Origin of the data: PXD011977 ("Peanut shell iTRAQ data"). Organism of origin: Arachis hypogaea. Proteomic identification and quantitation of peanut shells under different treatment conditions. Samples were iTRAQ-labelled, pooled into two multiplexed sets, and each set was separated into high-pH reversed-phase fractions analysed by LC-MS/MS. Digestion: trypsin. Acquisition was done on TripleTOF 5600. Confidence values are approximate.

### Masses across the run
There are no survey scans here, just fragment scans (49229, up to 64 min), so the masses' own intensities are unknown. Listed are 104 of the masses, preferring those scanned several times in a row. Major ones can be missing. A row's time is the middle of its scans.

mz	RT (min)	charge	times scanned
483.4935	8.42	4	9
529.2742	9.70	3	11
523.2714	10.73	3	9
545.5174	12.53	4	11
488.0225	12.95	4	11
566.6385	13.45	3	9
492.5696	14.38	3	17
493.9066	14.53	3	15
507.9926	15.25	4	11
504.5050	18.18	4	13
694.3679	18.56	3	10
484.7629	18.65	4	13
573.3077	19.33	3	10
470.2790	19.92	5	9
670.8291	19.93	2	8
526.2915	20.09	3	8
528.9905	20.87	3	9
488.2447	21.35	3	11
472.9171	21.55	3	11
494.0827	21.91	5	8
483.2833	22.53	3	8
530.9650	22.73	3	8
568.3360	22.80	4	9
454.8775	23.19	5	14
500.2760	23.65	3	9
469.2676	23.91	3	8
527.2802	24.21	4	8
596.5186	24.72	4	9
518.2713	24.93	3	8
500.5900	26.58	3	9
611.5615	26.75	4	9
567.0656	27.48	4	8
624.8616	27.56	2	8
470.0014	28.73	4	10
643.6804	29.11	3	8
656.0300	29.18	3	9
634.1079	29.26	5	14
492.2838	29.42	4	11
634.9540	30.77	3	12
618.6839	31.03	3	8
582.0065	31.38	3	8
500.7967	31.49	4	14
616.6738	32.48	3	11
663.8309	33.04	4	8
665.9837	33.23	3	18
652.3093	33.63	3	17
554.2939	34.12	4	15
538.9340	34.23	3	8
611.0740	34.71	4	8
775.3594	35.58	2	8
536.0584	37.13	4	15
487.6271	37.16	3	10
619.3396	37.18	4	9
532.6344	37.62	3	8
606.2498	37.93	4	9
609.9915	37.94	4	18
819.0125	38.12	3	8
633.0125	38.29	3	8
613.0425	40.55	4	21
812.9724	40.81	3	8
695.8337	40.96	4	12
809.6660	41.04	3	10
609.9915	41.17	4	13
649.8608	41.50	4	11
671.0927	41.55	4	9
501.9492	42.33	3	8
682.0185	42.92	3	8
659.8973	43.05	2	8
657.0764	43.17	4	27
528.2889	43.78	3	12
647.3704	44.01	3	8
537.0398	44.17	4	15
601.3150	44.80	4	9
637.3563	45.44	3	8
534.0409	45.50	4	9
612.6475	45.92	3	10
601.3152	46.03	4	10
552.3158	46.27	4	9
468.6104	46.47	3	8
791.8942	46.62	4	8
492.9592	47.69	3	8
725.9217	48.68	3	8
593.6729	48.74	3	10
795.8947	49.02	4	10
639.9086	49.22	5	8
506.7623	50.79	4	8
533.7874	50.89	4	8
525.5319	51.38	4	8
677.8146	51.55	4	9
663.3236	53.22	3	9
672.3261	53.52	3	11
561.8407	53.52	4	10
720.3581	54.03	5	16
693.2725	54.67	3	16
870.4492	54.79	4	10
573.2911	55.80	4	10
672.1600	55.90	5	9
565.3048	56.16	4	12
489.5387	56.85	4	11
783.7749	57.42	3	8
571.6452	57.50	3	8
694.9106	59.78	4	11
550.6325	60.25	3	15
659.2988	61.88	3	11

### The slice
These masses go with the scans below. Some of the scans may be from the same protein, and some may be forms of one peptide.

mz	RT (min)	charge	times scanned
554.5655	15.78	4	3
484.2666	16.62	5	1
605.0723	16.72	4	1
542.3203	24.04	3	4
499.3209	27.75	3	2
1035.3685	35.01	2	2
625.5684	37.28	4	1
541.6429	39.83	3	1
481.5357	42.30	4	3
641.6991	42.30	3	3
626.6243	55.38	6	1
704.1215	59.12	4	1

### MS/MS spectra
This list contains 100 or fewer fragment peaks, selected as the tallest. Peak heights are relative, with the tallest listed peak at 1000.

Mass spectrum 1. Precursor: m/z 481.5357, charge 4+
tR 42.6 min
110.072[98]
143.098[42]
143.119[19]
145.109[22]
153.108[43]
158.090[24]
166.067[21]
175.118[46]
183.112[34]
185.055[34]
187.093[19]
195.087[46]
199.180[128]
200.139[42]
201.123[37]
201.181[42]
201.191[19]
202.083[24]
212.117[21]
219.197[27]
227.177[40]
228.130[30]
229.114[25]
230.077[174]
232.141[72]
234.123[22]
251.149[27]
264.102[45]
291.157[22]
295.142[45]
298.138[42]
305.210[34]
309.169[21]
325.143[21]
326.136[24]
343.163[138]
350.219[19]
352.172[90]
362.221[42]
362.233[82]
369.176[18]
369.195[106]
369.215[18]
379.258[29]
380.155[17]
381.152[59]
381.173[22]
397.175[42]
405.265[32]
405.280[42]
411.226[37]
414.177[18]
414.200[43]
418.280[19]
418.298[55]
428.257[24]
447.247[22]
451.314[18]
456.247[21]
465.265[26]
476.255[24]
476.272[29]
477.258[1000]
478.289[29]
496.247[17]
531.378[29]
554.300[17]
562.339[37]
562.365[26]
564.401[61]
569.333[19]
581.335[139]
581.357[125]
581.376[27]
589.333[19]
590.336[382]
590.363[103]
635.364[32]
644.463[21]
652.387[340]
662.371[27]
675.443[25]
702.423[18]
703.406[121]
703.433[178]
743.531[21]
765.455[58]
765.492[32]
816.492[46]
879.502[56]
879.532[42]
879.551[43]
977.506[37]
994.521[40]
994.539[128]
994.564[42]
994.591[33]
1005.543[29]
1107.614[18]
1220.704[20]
Interpreted peaks:
175.118: y1 +R
232.141: y2 +G
369.195: y3 +H
581.357: y5 +VL
652.387: y6 +A
765.455: y7 +L
879.502: y8 +N
994.539: y9 +D
1107.614: y10 +I
554.300: y10^2+
1220.704: y11 +L
362.233: b1 +[+304.2054]-G
477.258: b2 +D
590.336: b3 +I
703.433: b4 +L
816.492: b5 +L
158.090: y1-17
352.172: y3-17
465.265: y4-17
635.364: y6-17
977.506: y9-17
562.339: a3
195.087: int(HG)
199.180: int(IL-28)
200.139: int(NL-28)
201.123: int(DI-28)
202.083: int(DN-28)
227.177: int(IL)
228.130: int(NL)
229.114: int(DI)
230.077: int(DN)
251.149: int(LH)
343.163: int(IDN)
350.219: int(VLH)
414.200: int(DNLA)
456.247: int(LIDN)
110.072: imm(H)
305.210: intact tag
First choice: [+304.2054]-GDILLIDNLAVLHGR
Match probability: 0.99
Lower-ranked matches: none
Protein: TauD/TfdA-like domain-containing protein (Ahy_B08g094426, A0A444Y958)

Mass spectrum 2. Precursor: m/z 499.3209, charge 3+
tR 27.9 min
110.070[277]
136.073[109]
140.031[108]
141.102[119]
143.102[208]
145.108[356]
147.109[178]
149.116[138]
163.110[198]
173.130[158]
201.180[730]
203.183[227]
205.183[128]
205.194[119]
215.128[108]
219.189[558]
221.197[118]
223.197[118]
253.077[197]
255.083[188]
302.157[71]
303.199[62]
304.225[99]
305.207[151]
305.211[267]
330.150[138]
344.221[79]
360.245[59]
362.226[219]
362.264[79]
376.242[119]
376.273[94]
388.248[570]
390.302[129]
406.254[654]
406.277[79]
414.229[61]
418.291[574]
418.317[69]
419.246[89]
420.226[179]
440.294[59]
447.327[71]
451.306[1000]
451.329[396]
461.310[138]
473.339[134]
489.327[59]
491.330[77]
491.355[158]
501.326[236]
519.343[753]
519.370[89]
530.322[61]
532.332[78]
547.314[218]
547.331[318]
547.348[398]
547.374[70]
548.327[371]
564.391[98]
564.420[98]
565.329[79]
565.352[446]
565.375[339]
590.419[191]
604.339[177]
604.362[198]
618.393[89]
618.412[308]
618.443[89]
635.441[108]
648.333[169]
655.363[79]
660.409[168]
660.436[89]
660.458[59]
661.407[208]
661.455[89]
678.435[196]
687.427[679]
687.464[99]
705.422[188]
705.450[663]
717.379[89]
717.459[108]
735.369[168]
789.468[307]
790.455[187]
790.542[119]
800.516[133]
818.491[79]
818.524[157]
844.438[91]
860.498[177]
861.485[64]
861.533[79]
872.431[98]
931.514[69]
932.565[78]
Interpreted peaks:
451.329: y1 +K[+304.2054]
565.352: y2 +N
678.435: y3 +I
489.327: y6^2+ +VSL
406.254: b1 +[+304.2054]-T
519.343: b2 +L
618.412: b3 +V
705.450: b4 +S
818.524: b5 +L
547.348: y2-18
548.327: y2-17
660.436: y3-18
661.407: y3-17
861.533: y5-17
501.326: b2-18
687.427: b4-18
800.516: b5-18
491.355: a2
590.419: a3
790.542: a5
305.211: intact tag
First choice: [+304.2054]-TLVSLINK[+304.2054]
Match probability: 0.99
Lower-ranked matches: none
Protein: acetylglutamate kinase (Ahy_B08g089610, A0A444XYC4)

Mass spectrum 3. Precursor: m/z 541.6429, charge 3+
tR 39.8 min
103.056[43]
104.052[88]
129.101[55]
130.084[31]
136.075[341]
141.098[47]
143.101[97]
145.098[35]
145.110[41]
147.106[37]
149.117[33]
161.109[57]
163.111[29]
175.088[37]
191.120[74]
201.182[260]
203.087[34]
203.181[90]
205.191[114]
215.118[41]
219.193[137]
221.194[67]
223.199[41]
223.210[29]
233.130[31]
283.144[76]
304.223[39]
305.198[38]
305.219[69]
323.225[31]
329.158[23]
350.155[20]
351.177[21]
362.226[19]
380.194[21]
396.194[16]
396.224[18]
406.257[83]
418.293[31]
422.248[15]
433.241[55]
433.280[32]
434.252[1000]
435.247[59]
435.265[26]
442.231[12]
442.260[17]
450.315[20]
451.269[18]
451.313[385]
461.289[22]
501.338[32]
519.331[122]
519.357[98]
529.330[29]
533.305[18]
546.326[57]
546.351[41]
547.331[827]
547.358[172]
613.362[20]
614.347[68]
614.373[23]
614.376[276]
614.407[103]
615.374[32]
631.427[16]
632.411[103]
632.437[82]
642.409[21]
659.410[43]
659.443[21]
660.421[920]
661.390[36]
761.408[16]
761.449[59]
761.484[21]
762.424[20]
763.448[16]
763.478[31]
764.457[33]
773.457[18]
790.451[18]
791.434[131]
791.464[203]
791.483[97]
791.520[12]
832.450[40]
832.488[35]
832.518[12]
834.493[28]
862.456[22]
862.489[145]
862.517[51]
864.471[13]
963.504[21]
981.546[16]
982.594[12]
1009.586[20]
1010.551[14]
Interpreted peaks:
451.313: y1 +K[+304.2054]
614.376: y2 +Y
761.449: y3 +F
832.488: y4 +A
963.504: y5 +M
434.252: b1 +[+304.2054]-E
547.331: b2 +L
660.421: b3 +L
791.464: b4 +M
862.489: b5 +A
1009.586: b6 +F
529.330: b2-18
642.409: b3-18
773.457: b4-18
406.257: a1
519.357: a2
632.437: a3
834.493: a5
175.088: int(MA-28)
203.087: int(MA)
350.155: int(MAF)
104.052: imm(M)
136.075: imm(Y)
615.374: y2 isotope
First choice: [+304.2054]-ELLMAFYK[+304.2054]
Match probability: 0.99
Lower-ranked matches: none
Protein: Protein argonaute (Ahy_B03g068595, A0A445AA76)

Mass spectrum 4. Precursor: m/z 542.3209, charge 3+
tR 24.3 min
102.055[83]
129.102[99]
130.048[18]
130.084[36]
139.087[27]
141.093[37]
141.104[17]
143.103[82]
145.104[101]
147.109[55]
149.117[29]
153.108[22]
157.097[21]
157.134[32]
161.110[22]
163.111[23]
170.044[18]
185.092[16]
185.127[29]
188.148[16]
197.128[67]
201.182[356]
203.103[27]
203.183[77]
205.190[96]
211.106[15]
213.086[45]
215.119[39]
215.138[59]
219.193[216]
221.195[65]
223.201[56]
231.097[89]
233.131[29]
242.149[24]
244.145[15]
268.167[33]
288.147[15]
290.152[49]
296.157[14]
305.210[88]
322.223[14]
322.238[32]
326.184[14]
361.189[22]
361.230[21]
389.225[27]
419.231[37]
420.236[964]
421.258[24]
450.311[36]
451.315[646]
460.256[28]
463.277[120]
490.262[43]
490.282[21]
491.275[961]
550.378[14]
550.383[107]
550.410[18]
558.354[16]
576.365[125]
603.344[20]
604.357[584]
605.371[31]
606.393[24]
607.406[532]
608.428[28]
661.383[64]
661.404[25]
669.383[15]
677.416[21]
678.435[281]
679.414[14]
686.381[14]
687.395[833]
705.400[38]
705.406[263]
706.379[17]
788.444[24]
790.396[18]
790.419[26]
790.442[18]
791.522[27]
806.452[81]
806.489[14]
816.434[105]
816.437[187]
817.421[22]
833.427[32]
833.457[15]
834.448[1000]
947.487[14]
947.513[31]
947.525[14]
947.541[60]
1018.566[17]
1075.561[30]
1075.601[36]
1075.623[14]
Interpreted peaks:
451.315: y1 +K[+304.2054]
550.383: y2 +V
607.406: y3 +G
678.435: y4 +A
791.522: y5 +I
420.236: b1 +[+304.2054]-D
491.275: b2 +A
604.357: b3 +L
705.406: b4 +T
834.448: b5 +E
947.541: b6 +I
1018.566: b7 +A
1075.601: b8 +G
687.395: b4-18
816.437: b5-18
463.277: a2
576.365: a3
677.416: a4
806.452: a5
129.102: int(GV-28)
157.097: int(GV)
157.134: int(AL-28)
185.127: int(AL)
197.128: int(LT-18)
203.103: int(TE-28)
213.086: int(TE-18)
215.138: int(LT)
231.097: int(TE)
242.149: int(IAG)
102.055: imm(E)
305.210: intact tag
First choice: [+304.2054]-DALTEIAGVK[+304.2054]
Match probability: 0.99
Lower-ranked matches: none
Protein: Enoyl reductase (ER) domain-containing protein (Ahy_B03g067317, A0A445A6F4)

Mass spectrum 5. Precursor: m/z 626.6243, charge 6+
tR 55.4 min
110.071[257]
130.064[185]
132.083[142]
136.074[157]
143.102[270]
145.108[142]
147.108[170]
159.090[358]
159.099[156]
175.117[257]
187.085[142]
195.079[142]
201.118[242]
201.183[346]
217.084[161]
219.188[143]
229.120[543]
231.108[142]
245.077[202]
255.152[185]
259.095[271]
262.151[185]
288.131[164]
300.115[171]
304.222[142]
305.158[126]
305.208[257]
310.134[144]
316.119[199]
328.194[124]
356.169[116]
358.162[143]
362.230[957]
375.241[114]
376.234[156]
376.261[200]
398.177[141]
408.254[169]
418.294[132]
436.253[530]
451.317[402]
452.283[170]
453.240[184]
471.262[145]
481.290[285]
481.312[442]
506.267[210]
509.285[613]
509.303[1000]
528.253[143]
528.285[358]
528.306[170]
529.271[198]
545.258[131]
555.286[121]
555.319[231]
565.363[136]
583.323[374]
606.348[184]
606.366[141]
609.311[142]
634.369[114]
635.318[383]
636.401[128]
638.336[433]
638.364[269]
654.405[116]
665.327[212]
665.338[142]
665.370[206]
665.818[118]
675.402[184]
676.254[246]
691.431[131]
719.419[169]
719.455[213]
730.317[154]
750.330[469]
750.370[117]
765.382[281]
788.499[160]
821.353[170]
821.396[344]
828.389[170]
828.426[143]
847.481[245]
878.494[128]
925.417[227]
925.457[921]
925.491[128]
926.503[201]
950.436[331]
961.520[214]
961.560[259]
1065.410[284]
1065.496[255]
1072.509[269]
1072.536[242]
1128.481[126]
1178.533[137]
Interpreted peaks:
175.117: y1 +R
471.262: y5
528.285: y6 +G
665.338: y7 +H
828.426: y8 +Y
925.457: y9 +P
1072.536: y10 +F
665.818: y12^2+ +EE
362.230: b1 +[+304.2054]-G
509.303: b2 +F
606.348: b3 +P
719.455: b4 +I
847.481: b5 +Q
961.560: b6 +N
255.152: y2-17
528.253: y10-17^2+
750.330: y13-17^2+
481.312: a2
691.431: a4
300.115: int(PSD)
398.177: int(PYH)
453.240: int(PIQN)
676.254: int(PSDFND)
110.071: imm(H)
136.074: imm(Y)
159.090: imm(W)
305.208: intact tag
First choice: [+304.2054]-GFPIQNPSDFNDVVEAFGWEEFPYHGGAAPR
Match probability: 0.90
Lower-ranked matches: none
Protein: TauD/TfdA-like domain-containing protein (Ahy_B08g094426, A0A444Y958)

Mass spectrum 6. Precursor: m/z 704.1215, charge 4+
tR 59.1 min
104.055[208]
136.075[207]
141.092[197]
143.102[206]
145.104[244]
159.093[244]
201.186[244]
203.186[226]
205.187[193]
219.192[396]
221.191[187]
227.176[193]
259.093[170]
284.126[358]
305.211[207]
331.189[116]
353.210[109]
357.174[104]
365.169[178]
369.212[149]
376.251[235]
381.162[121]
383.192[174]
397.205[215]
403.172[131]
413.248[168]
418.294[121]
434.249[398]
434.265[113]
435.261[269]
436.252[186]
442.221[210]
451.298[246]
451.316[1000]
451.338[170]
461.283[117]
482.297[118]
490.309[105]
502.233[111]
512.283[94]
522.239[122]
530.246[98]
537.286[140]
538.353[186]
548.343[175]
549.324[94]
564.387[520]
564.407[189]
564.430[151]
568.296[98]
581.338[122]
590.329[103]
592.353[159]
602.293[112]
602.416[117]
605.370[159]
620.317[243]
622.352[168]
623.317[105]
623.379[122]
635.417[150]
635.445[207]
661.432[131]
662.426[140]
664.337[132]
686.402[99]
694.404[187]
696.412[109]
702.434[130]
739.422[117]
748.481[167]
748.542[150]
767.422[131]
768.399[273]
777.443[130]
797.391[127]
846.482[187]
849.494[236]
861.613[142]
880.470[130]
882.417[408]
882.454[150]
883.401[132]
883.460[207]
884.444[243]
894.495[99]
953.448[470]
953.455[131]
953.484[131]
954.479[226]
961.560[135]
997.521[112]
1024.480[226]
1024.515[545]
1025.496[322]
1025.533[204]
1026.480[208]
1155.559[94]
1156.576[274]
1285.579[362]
Interpreted peaks:
451.316: y1 +K[+304.2054]
564.407: y2 +L
635.445: y3 +A
748.542: y4 +L
861.613: y5 +L
686.402: y10^2+
894.495: y14^2+
434.249: b1 +[+304.2054]-E
620.317: b2 +W
767.422: b3 +F
882.417: b4 +D
953.455: b5 +A
1024.515: b6 +A
1155.559: b7 +M
592.353: a2
739.422: a3
284.126: int(PDA)
397.205: int(PDAL)
623.379: int(PDALLL)
104.055: imm(M)
159.093: imm(W)
305.211: intact tag
1025.533: b6 isotope
1156.576: b7 isotope
First choice: [+304.2054]-EWFDAAMEVGNPDALLLALK[+304.2054] at M+2
Match probability: 0.75
Lower-ranked matches: [+304.2054]-EWFDAAMEVGN[+0.9840]PDALLLALK[+304.2054] at M+1 (0.20)
Protein: Heat shock 70 kDa protein, mitochondrial (Ahy_A10g050887, A0A445BAR6)

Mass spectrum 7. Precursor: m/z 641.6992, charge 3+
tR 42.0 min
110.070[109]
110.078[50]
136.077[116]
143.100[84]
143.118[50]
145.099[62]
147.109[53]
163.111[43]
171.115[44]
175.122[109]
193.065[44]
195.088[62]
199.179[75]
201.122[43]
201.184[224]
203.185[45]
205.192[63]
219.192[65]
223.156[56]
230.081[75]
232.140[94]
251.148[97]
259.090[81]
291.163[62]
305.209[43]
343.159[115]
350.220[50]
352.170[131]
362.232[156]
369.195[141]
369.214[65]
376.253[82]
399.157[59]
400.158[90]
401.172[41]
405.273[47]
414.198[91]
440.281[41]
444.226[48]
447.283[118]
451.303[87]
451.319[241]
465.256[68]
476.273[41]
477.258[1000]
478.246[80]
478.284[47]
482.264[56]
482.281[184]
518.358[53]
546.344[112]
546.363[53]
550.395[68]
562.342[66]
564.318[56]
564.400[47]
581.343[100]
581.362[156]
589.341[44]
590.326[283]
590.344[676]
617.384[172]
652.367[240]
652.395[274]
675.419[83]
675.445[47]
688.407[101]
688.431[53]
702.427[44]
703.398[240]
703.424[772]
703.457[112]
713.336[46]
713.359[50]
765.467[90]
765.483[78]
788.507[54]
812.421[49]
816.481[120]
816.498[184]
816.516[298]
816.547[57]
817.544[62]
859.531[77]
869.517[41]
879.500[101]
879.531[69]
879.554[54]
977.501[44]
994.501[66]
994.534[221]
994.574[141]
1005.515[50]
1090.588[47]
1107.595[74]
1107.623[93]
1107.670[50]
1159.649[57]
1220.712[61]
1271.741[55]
The same neutral mass as scan 1, at another charge. The peaks in common include scan 1's y2, y3, y5, y6, y7, y9, y10 and y11.
Interpreted peaks:
175.122: y1 +R
232.140: y2 +G
369.195: y3 +H
482.281: y4 +L
581.343: y5 +V
652.395: y6 +A
765.467: y7 +L
879.531: y8 +N
994.534: y9 +D
1107.623: y10 +I
1220.712: y11 +L
362.232: b1 +[+304.2054]-G
477.258: b2 +D
590.344: b3 +I
703.424: b4 +L
816.516: b5 +L
1271.741: b9
352.170: y3-17
465.256: y4-17
564.318: y5-17
977.501: y9-17
1090.588: y10-17
562.342: a3
788.507: a5
143.118: int(AV-28)
171.115: int(AV)
195.088: int(HG)
223.156: int(LH-28)
230.081: int(DN)
251.148: int(LH)
343.159: int(IDN)
350.220: int(VLH)
414.198: int(DNLA)
110.070: imm(H)
305.209: intact tag
First choice: [+304.2054]-GDILLIDNLAVLHGR
Match probability: 0.99
Lower-ranked matches: none
Protein: TauD/TfdA-like domain-containing protein (Ahy_B08g094426, A0A444Y958)

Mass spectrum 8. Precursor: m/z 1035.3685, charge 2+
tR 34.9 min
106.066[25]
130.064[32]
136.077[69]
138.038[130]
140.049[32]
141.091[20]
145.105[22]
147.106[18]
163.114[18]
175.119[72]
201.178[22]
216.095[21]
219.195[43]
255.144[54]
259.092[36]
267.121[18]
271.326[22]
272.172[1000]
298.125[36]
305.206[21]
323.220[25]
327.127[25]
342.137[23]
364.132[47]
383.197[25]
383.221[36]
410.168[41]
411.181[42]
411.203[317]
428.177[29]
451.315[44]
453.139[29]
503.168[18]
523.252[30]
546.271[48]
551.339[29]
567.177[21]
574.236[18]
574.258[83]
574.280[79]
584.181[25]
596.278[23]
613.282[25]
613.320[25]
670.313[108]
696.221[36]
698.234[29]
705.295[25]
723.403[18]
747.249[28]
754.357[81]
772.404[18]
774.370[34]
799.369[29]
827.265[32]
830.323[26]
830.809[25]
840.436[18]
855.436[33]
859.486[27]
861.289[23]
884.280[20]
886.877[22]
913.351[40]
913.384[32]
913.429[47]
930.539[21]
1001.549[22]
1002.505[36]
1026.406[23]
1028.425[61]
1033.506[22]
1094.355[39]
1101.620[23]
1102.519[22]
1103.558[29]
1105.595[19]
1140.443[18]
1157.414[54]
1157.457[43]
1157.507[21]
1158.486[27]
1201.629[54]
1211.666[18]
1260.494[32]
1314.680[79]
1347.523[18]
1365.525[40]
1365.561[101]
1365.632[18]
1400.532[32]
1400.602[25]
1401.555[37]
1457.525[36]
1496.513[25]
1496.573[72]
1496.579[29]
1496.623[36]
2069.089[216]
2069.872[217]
Interpreted peaks: none made
First choice: unknown

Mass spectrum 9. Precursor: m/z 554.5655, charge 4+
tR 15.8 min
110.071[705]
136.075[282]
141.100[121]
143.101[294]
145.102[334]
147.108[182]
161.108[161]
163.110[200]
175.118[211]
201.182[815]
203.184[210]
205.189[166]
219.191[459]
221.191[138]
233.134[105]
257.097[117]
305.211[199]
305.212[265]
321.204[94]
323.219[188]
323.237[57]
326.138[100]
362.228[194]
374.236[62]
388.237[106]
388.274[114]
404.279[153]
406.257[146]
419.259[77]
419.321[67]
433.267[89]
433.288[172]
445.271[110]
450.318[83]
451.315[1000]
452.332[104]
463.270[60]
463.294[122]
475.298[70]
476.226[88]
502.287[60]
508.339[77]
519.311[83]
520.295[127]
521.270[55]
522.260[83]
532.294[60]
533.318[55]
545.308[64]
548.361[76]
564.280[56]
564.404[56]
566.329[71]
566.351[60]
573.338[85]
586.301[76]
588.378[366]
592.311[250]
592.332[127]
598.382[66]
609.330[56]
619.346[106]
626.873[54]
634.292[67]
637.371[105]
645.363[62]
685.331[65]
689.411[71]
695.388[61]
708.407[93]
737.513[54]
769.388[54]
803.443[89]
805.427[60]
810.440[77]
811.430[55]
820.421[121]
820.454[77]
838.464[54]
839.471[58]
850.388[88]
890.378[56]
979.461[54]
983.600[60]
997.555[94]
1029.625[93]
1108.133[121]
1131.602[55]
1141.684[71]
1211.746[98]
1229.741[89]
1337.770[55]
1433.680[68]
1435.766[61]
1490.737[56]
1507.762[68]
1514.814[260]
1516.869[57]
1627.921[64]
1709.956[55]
Interpreted peaks:
451.315: y1 +K[+304.2054]
588.378: y2 +H
406.257: b1 +[+304.2054]-T
463.270: b2 +G
592.332: b3 +E
820.421: b5 +ID
626.873: b6^2+ +K[+304.2054]
1514.814: b8 +FD
1627.921: b9 +L
689.411: y6-18^2+
445.271: b2-18
805.427: b9-18^2+
1108.133: p^2+
110.071: imm(H)
305.211: intact tag
First choice: [+304.2054]-TGEIDK[+304.2054]FDLHK[+304.2054]
Match probability: 0.99
Lower-ranked matches: none
Protein: UDP-glycosyltransferases domain-containing protein (Ahy_A10g050770, A0A445BAG5)

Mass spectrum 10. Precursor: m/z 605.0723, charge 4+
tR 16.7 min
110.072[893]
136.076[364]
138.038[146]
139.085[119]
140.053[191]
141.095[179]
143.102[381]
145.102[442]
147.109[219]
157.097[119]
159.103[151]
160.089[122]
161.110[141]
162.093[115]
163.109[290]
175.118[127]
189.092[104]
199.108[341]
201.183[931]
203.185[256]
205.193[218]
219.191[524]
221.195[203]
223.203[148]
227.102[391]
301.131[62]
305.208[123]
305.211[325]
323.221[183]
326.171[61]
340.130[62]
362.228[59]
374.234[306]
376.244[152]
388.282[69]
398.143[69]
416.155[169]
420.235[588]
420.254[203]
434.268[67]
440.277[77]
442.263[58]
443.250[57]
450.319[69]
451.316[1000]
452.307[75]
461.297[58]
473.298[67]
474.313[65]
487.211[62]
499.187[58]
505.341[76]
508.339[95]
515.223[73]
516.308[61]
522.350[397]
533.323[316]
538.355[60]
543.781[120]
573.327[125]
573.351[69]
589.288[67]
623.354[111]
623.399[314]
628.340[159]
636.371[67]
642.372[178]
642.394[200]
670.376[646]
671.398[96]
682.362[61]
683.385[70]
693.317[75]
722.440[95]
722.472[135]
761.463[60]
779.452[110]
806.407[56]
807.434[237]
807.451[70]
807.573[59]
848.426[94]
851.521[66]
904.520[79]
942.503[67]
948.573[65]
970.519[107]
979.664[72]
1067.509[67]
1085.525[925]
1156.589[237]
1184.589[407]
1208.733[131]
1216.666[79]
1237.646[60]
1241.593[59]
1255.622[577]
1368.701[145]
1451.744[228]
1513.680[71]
Interpreted peaks:
451.316: y1 +K[+304.2054]
522.350: y2 +A
623.399: y3 +T
722.472: y4 +V
851.521: y5 +E
948.573: y6 +P
420.235: b1 +[+304.2054]-D
533.323: b2 +L
670.376: b3 +H
807.434: b4 +H
970.519: b5 +Y
1085.525: b6 +D
1184.589: b7 +V
1255.622: b8 +A
1368.701: b9 +I
848.426: b12^2+ +TPE
516.308: y7-18^2+
573.351: y8-17^2+
1216.666: y9-17
1067.509: b6-18
1237.646: b8-18
1451.744: b10-18
505.341: a2
642.394: a3
779.452: a4
942.503: a5
1156.589: a7
199.108: int(TP)
227.102: int(PE)
301.131: int(HY)
326.171: int(PEV)
416.155: int(HYD)
515.223: int(HYDV)
110.072: imm(H)
136.076: imm(Y)
305.211: intact tag
First choice: [+304.2054]-DLHHYDVAITPEVTAK[+304.2054]
Match probability: 0.99
Lower-ranked matches: none
Protein: Protein argonaute (Ahy_B03g068595, A0A445AA76)

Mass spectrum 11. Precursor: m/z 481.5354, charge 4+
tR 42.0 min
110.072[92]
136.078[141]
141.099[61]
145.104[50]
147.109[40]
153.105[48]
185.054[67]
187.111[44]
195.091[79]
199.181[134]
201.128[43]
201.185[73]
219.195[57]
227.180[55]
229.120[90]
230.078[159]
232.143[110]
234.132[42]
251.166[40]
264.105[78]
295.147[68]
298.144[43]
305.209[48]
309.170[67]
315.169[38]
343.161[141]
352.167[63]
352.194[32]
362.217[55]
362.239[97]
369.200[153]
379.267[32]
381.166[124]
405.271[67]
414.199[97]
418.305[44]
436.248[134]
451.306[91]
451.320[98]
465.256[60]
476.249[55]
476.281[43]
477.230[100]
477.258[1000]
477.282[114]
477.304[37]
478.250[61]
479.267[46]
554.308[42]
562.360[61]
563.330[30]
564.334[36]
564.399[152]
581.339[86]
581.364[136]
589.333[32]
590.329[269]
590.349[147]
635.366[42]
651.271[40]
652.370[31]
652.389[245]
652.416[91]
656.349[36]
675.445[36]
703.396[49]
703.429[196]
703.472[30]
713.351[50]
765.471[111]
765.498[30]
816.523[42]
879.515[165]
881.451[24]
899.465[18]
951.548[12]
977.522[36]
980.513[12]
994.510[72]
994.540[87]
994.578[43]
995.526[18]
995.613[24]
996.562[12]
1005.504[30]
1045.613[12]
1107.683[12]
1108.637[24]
Same precursor as scan 1. Shared peaks include that scan's y2, y3, y5, y6, y7, y8, y9 and y10^2+.
Interpreted peaks:
232.143: y2 +GR
369.200: y3 +H
581.364: y5 +VL
652.389: y6 +A
765.471: y7 +L
879.515: y8 +N
994.540: y9 +D
554.308: y10^2+ +I
362.239: b1 +[+304.2054]-G
477.258: b2 +D
590.349: b3 +I
703.429: b4 +L
816.523: b5 +L
352.167: y3-17
465.256: y4-17
564.334: y5-17
635.366: y6-17
977.522: y9-17
562.360: a3
675.445: a4
477.282: p-17^4+
195.091: int(HG)
199.181: int(IL-28)
201.128: int(DI-28)
227.180: int(IL)
229.120: int(DI)
230.078: int(DN)
343.161: int(IDN)
414.199: int(DNLA)
110.072: imm(H)
305.209: intact tag
First choice: [+304.2054]-GDILLIDNLAVLHGR
Match probability: 0.99
Lower-ranked matches: none
Protein: TauD/TfdA-like domain-containing protein (Ahy_B08g094426, A0A444Y958)

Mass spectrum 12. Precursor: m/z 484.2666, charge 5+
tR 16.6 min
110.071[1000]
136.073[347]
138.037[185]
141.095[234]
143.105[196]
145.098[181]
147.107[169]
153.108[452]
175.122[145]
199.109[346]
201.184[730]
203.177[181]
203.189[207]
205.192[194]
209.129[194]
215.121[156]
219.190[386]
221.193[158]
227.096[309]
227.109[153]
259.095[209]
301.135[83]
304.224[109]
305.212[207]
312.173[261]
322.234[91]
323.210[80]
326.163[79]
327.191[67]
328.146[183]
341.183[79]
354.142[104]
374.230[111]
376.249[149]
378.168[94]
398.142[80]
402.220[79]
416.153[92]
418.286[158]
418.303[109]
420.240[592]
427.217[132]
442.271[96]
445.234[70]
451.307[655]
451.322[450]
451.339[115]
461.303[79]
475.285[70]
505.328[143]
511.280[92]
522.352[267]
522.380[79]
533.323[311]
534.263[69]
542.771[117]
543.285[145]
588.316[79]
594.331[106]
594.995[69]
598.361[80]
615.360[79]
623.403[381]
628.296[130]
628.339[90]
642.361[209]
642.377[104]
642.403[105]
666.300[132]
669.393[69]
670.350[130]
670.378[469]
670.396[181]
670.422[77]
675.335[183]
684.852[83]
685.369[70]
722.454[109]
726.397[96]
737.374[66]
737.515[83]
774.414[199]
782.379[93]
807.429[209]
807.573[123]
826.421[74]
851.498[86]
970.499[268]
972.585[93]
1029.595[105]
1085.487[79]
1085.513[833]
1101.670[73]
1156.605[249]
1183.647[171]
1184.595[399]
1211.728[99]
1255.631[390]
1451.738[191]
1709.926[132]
The same neutral mass as scan 10, at another charge and at about the same time. The peaks in common include scan 10's b4, b5, b6, b7, b8, y1, y2 and y3.
Interpreted peaks:
451.322: y1 +K[+304.2054]
522.352: y2 +A
623.403: y3 +T
722.454: y4 +V
851.498: y5 +E
420.240: b1 +[+304.2054]-D
533.323: b2 +L
670.378: b3 +H
807.429: b4 +H
970.499: b5 +Y
1085.513: b6 +D
543.285: b6^2+
1184.595: b7 +V
1255.631: b8 +A
628.339: b8^2+
684.852: b9^2+ +I
534.263: b6-18^2+
1451.738: b10-18
726.397: b10-18^2+
505.328: a2
642.377: a3
1156.605: a7
328.146: int(TPE)
378.168: int(YDV)
416.153: int(HYD)
427.217: int(TPEV)
110.071: imm(H)
136.073: imm(Y)
305.212: intact tag
First choice: [+304.2054]-DLHHYDVAITPEVTAK[+304.2054]
Match probability: 0.99
Lower-ranked matches: none
Protein: Protein argonaute (Ahy_B03g068595, A0A445AA76)

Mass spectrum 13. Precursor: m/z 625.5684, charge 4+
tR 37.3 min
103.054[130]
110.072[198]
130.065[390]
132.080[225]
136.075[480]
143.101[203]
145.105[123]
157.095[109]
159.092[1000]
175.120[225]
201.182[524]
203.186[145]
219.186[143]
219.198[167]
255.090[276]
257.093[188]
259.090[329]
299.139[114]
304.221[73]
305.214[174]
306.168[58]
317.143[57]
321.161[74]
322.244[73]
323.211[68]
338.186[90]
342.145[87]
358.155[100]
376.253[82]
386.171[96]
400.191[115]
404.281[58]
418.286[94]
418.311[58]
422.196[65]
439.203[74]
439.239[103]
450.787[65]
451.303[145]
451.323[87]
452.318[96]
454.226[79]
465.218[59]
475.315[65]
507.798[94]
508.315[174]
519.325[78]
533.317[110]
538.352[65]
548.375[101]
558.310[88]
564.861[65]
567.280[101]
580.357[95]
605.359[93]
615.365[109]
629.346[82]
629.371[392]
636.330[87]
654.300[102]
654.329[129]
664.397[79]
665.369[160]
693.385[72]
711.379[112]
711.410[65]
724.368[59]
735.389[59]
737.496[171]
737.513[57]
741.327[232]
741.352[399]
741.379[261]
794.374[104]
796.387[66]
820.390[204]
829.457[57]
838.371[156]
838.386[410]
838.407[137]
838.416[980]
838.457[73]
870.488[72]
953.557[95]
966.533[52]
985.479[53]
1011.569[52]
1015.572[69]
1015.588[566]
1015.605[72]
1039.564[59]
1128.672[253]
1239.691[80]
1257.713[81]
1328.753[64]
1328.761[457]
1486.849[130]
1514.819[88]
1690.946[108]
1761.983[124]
Interpreted peaks:
175.120: y1 +R
338.186: y2 +Y
439.239: y3 +T
567.280: y4 +Q
654.329: y5 +S
741.352: y6 +S
838.407: y7 +P
985.479: y8 +F
737.513: b1 +[+304.2054]-K[+304.2054]
450.787: b2^2+ +Y
1015.605: b3 +D
508.315: b3^2+
1128.672: b4 +L
564.861: b4^2+
1257.713: b5 +E
629.371: b5^2+
1328.761: b6 +A
1514.819: b7 +W
321.161: y2-17
422.196: y3-17
636.330: y5-18
820.390: y7-18
1239.691: b5-18
1486.849: a7
299.139: int(SQT-18)
317.143: int(SQT)
136.075: imm(Y)
159.092: imm(W)
305.214: intact tag
First choice: [+304.2054]-K[+304.2054]YDLEAWFPSSQTYR
Match probability: 0.99
Lower-ranked matches: none
Protein: serine--tRNA ligase (Ahy_A06g027408, A0A445CNK2)

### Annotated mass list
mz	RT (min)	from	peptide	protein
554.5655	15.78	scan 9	[+304.2054]-TGEIDK[+304.2054]FDLHK[+304.2054]	UDP-glycosyltransferases domain-containing protein (A0A445BAG5)
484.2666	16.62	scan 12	[+304.2054]-DLHHYDVAITPEVTAK[+304.2054]	Protein argonaute (A0A445AA76)
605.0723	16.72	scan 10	[+304.2054]-DLHHYDVAITPEVTAK[+304.2054]	Protein argonaute (A0A445AA76)
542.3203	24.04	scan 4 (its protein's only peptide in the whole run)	[+304.2054]-DALTEIAGVK[+304.2054]	Enoyl reductase (ER) domain-containing protein (A0A445A6F4) (rests on one peptide)
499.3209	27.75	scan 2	[+304.2054]-TLVSLINK[+304.2054]	acetylglutamate kinase (A0A444XYC4)
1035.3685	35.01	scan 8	unlabelled	-
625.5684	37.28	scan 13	[+304.2054]-K[+304.2054]YDLEAWFPSSQTYR	serine--tRNA ligase (A0A445CNK2)
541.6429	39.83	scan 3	[+304.2054]-ELLMAFYK[+304.2054]	Protein argonaute (A0A445AA76)
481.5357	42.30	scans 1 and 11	[+304.2054]-GDILLIDNLAVLHGR	TauD/TfdA-like domain-containing protein (A0A444Y958)
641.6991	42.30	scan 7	[+304.2054]-GDILLIDNLAVLHGR	TauD/TfdA-like domain-containing protein (A0A444Y958)
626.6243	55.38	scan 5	[+304.2054]-GFPIQNPSDFNDVVEAFGWEEFPYHGGAAPR	TauD/TfdA-like domain-containing protein (A0A444Y958)
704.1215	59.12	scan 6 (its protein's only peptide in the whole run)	[+304.2054]-EWFDAAMEVGNPDALLLALK[+304.2054] at M+2 (uncertain)	Heat shock 70 kDa protein, mitochondrial (A0A445BAR6) (rests on one peptide)

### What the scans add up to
- Scans 1, 5, 7 and 11: 2 peptides of TauD/TfdA-like domain-containing protein (Ahy_B08g094426, A0A444Y958). These scans cover residues 62-92 and 286-300 of its 315 residues.
- Scans 3, 10 and 12: 2 peptides of Protein argonaute (Ahy_B03g068595, A0A445AA76). These scans cover residues 138-153 and 761-768 of its 968 residues.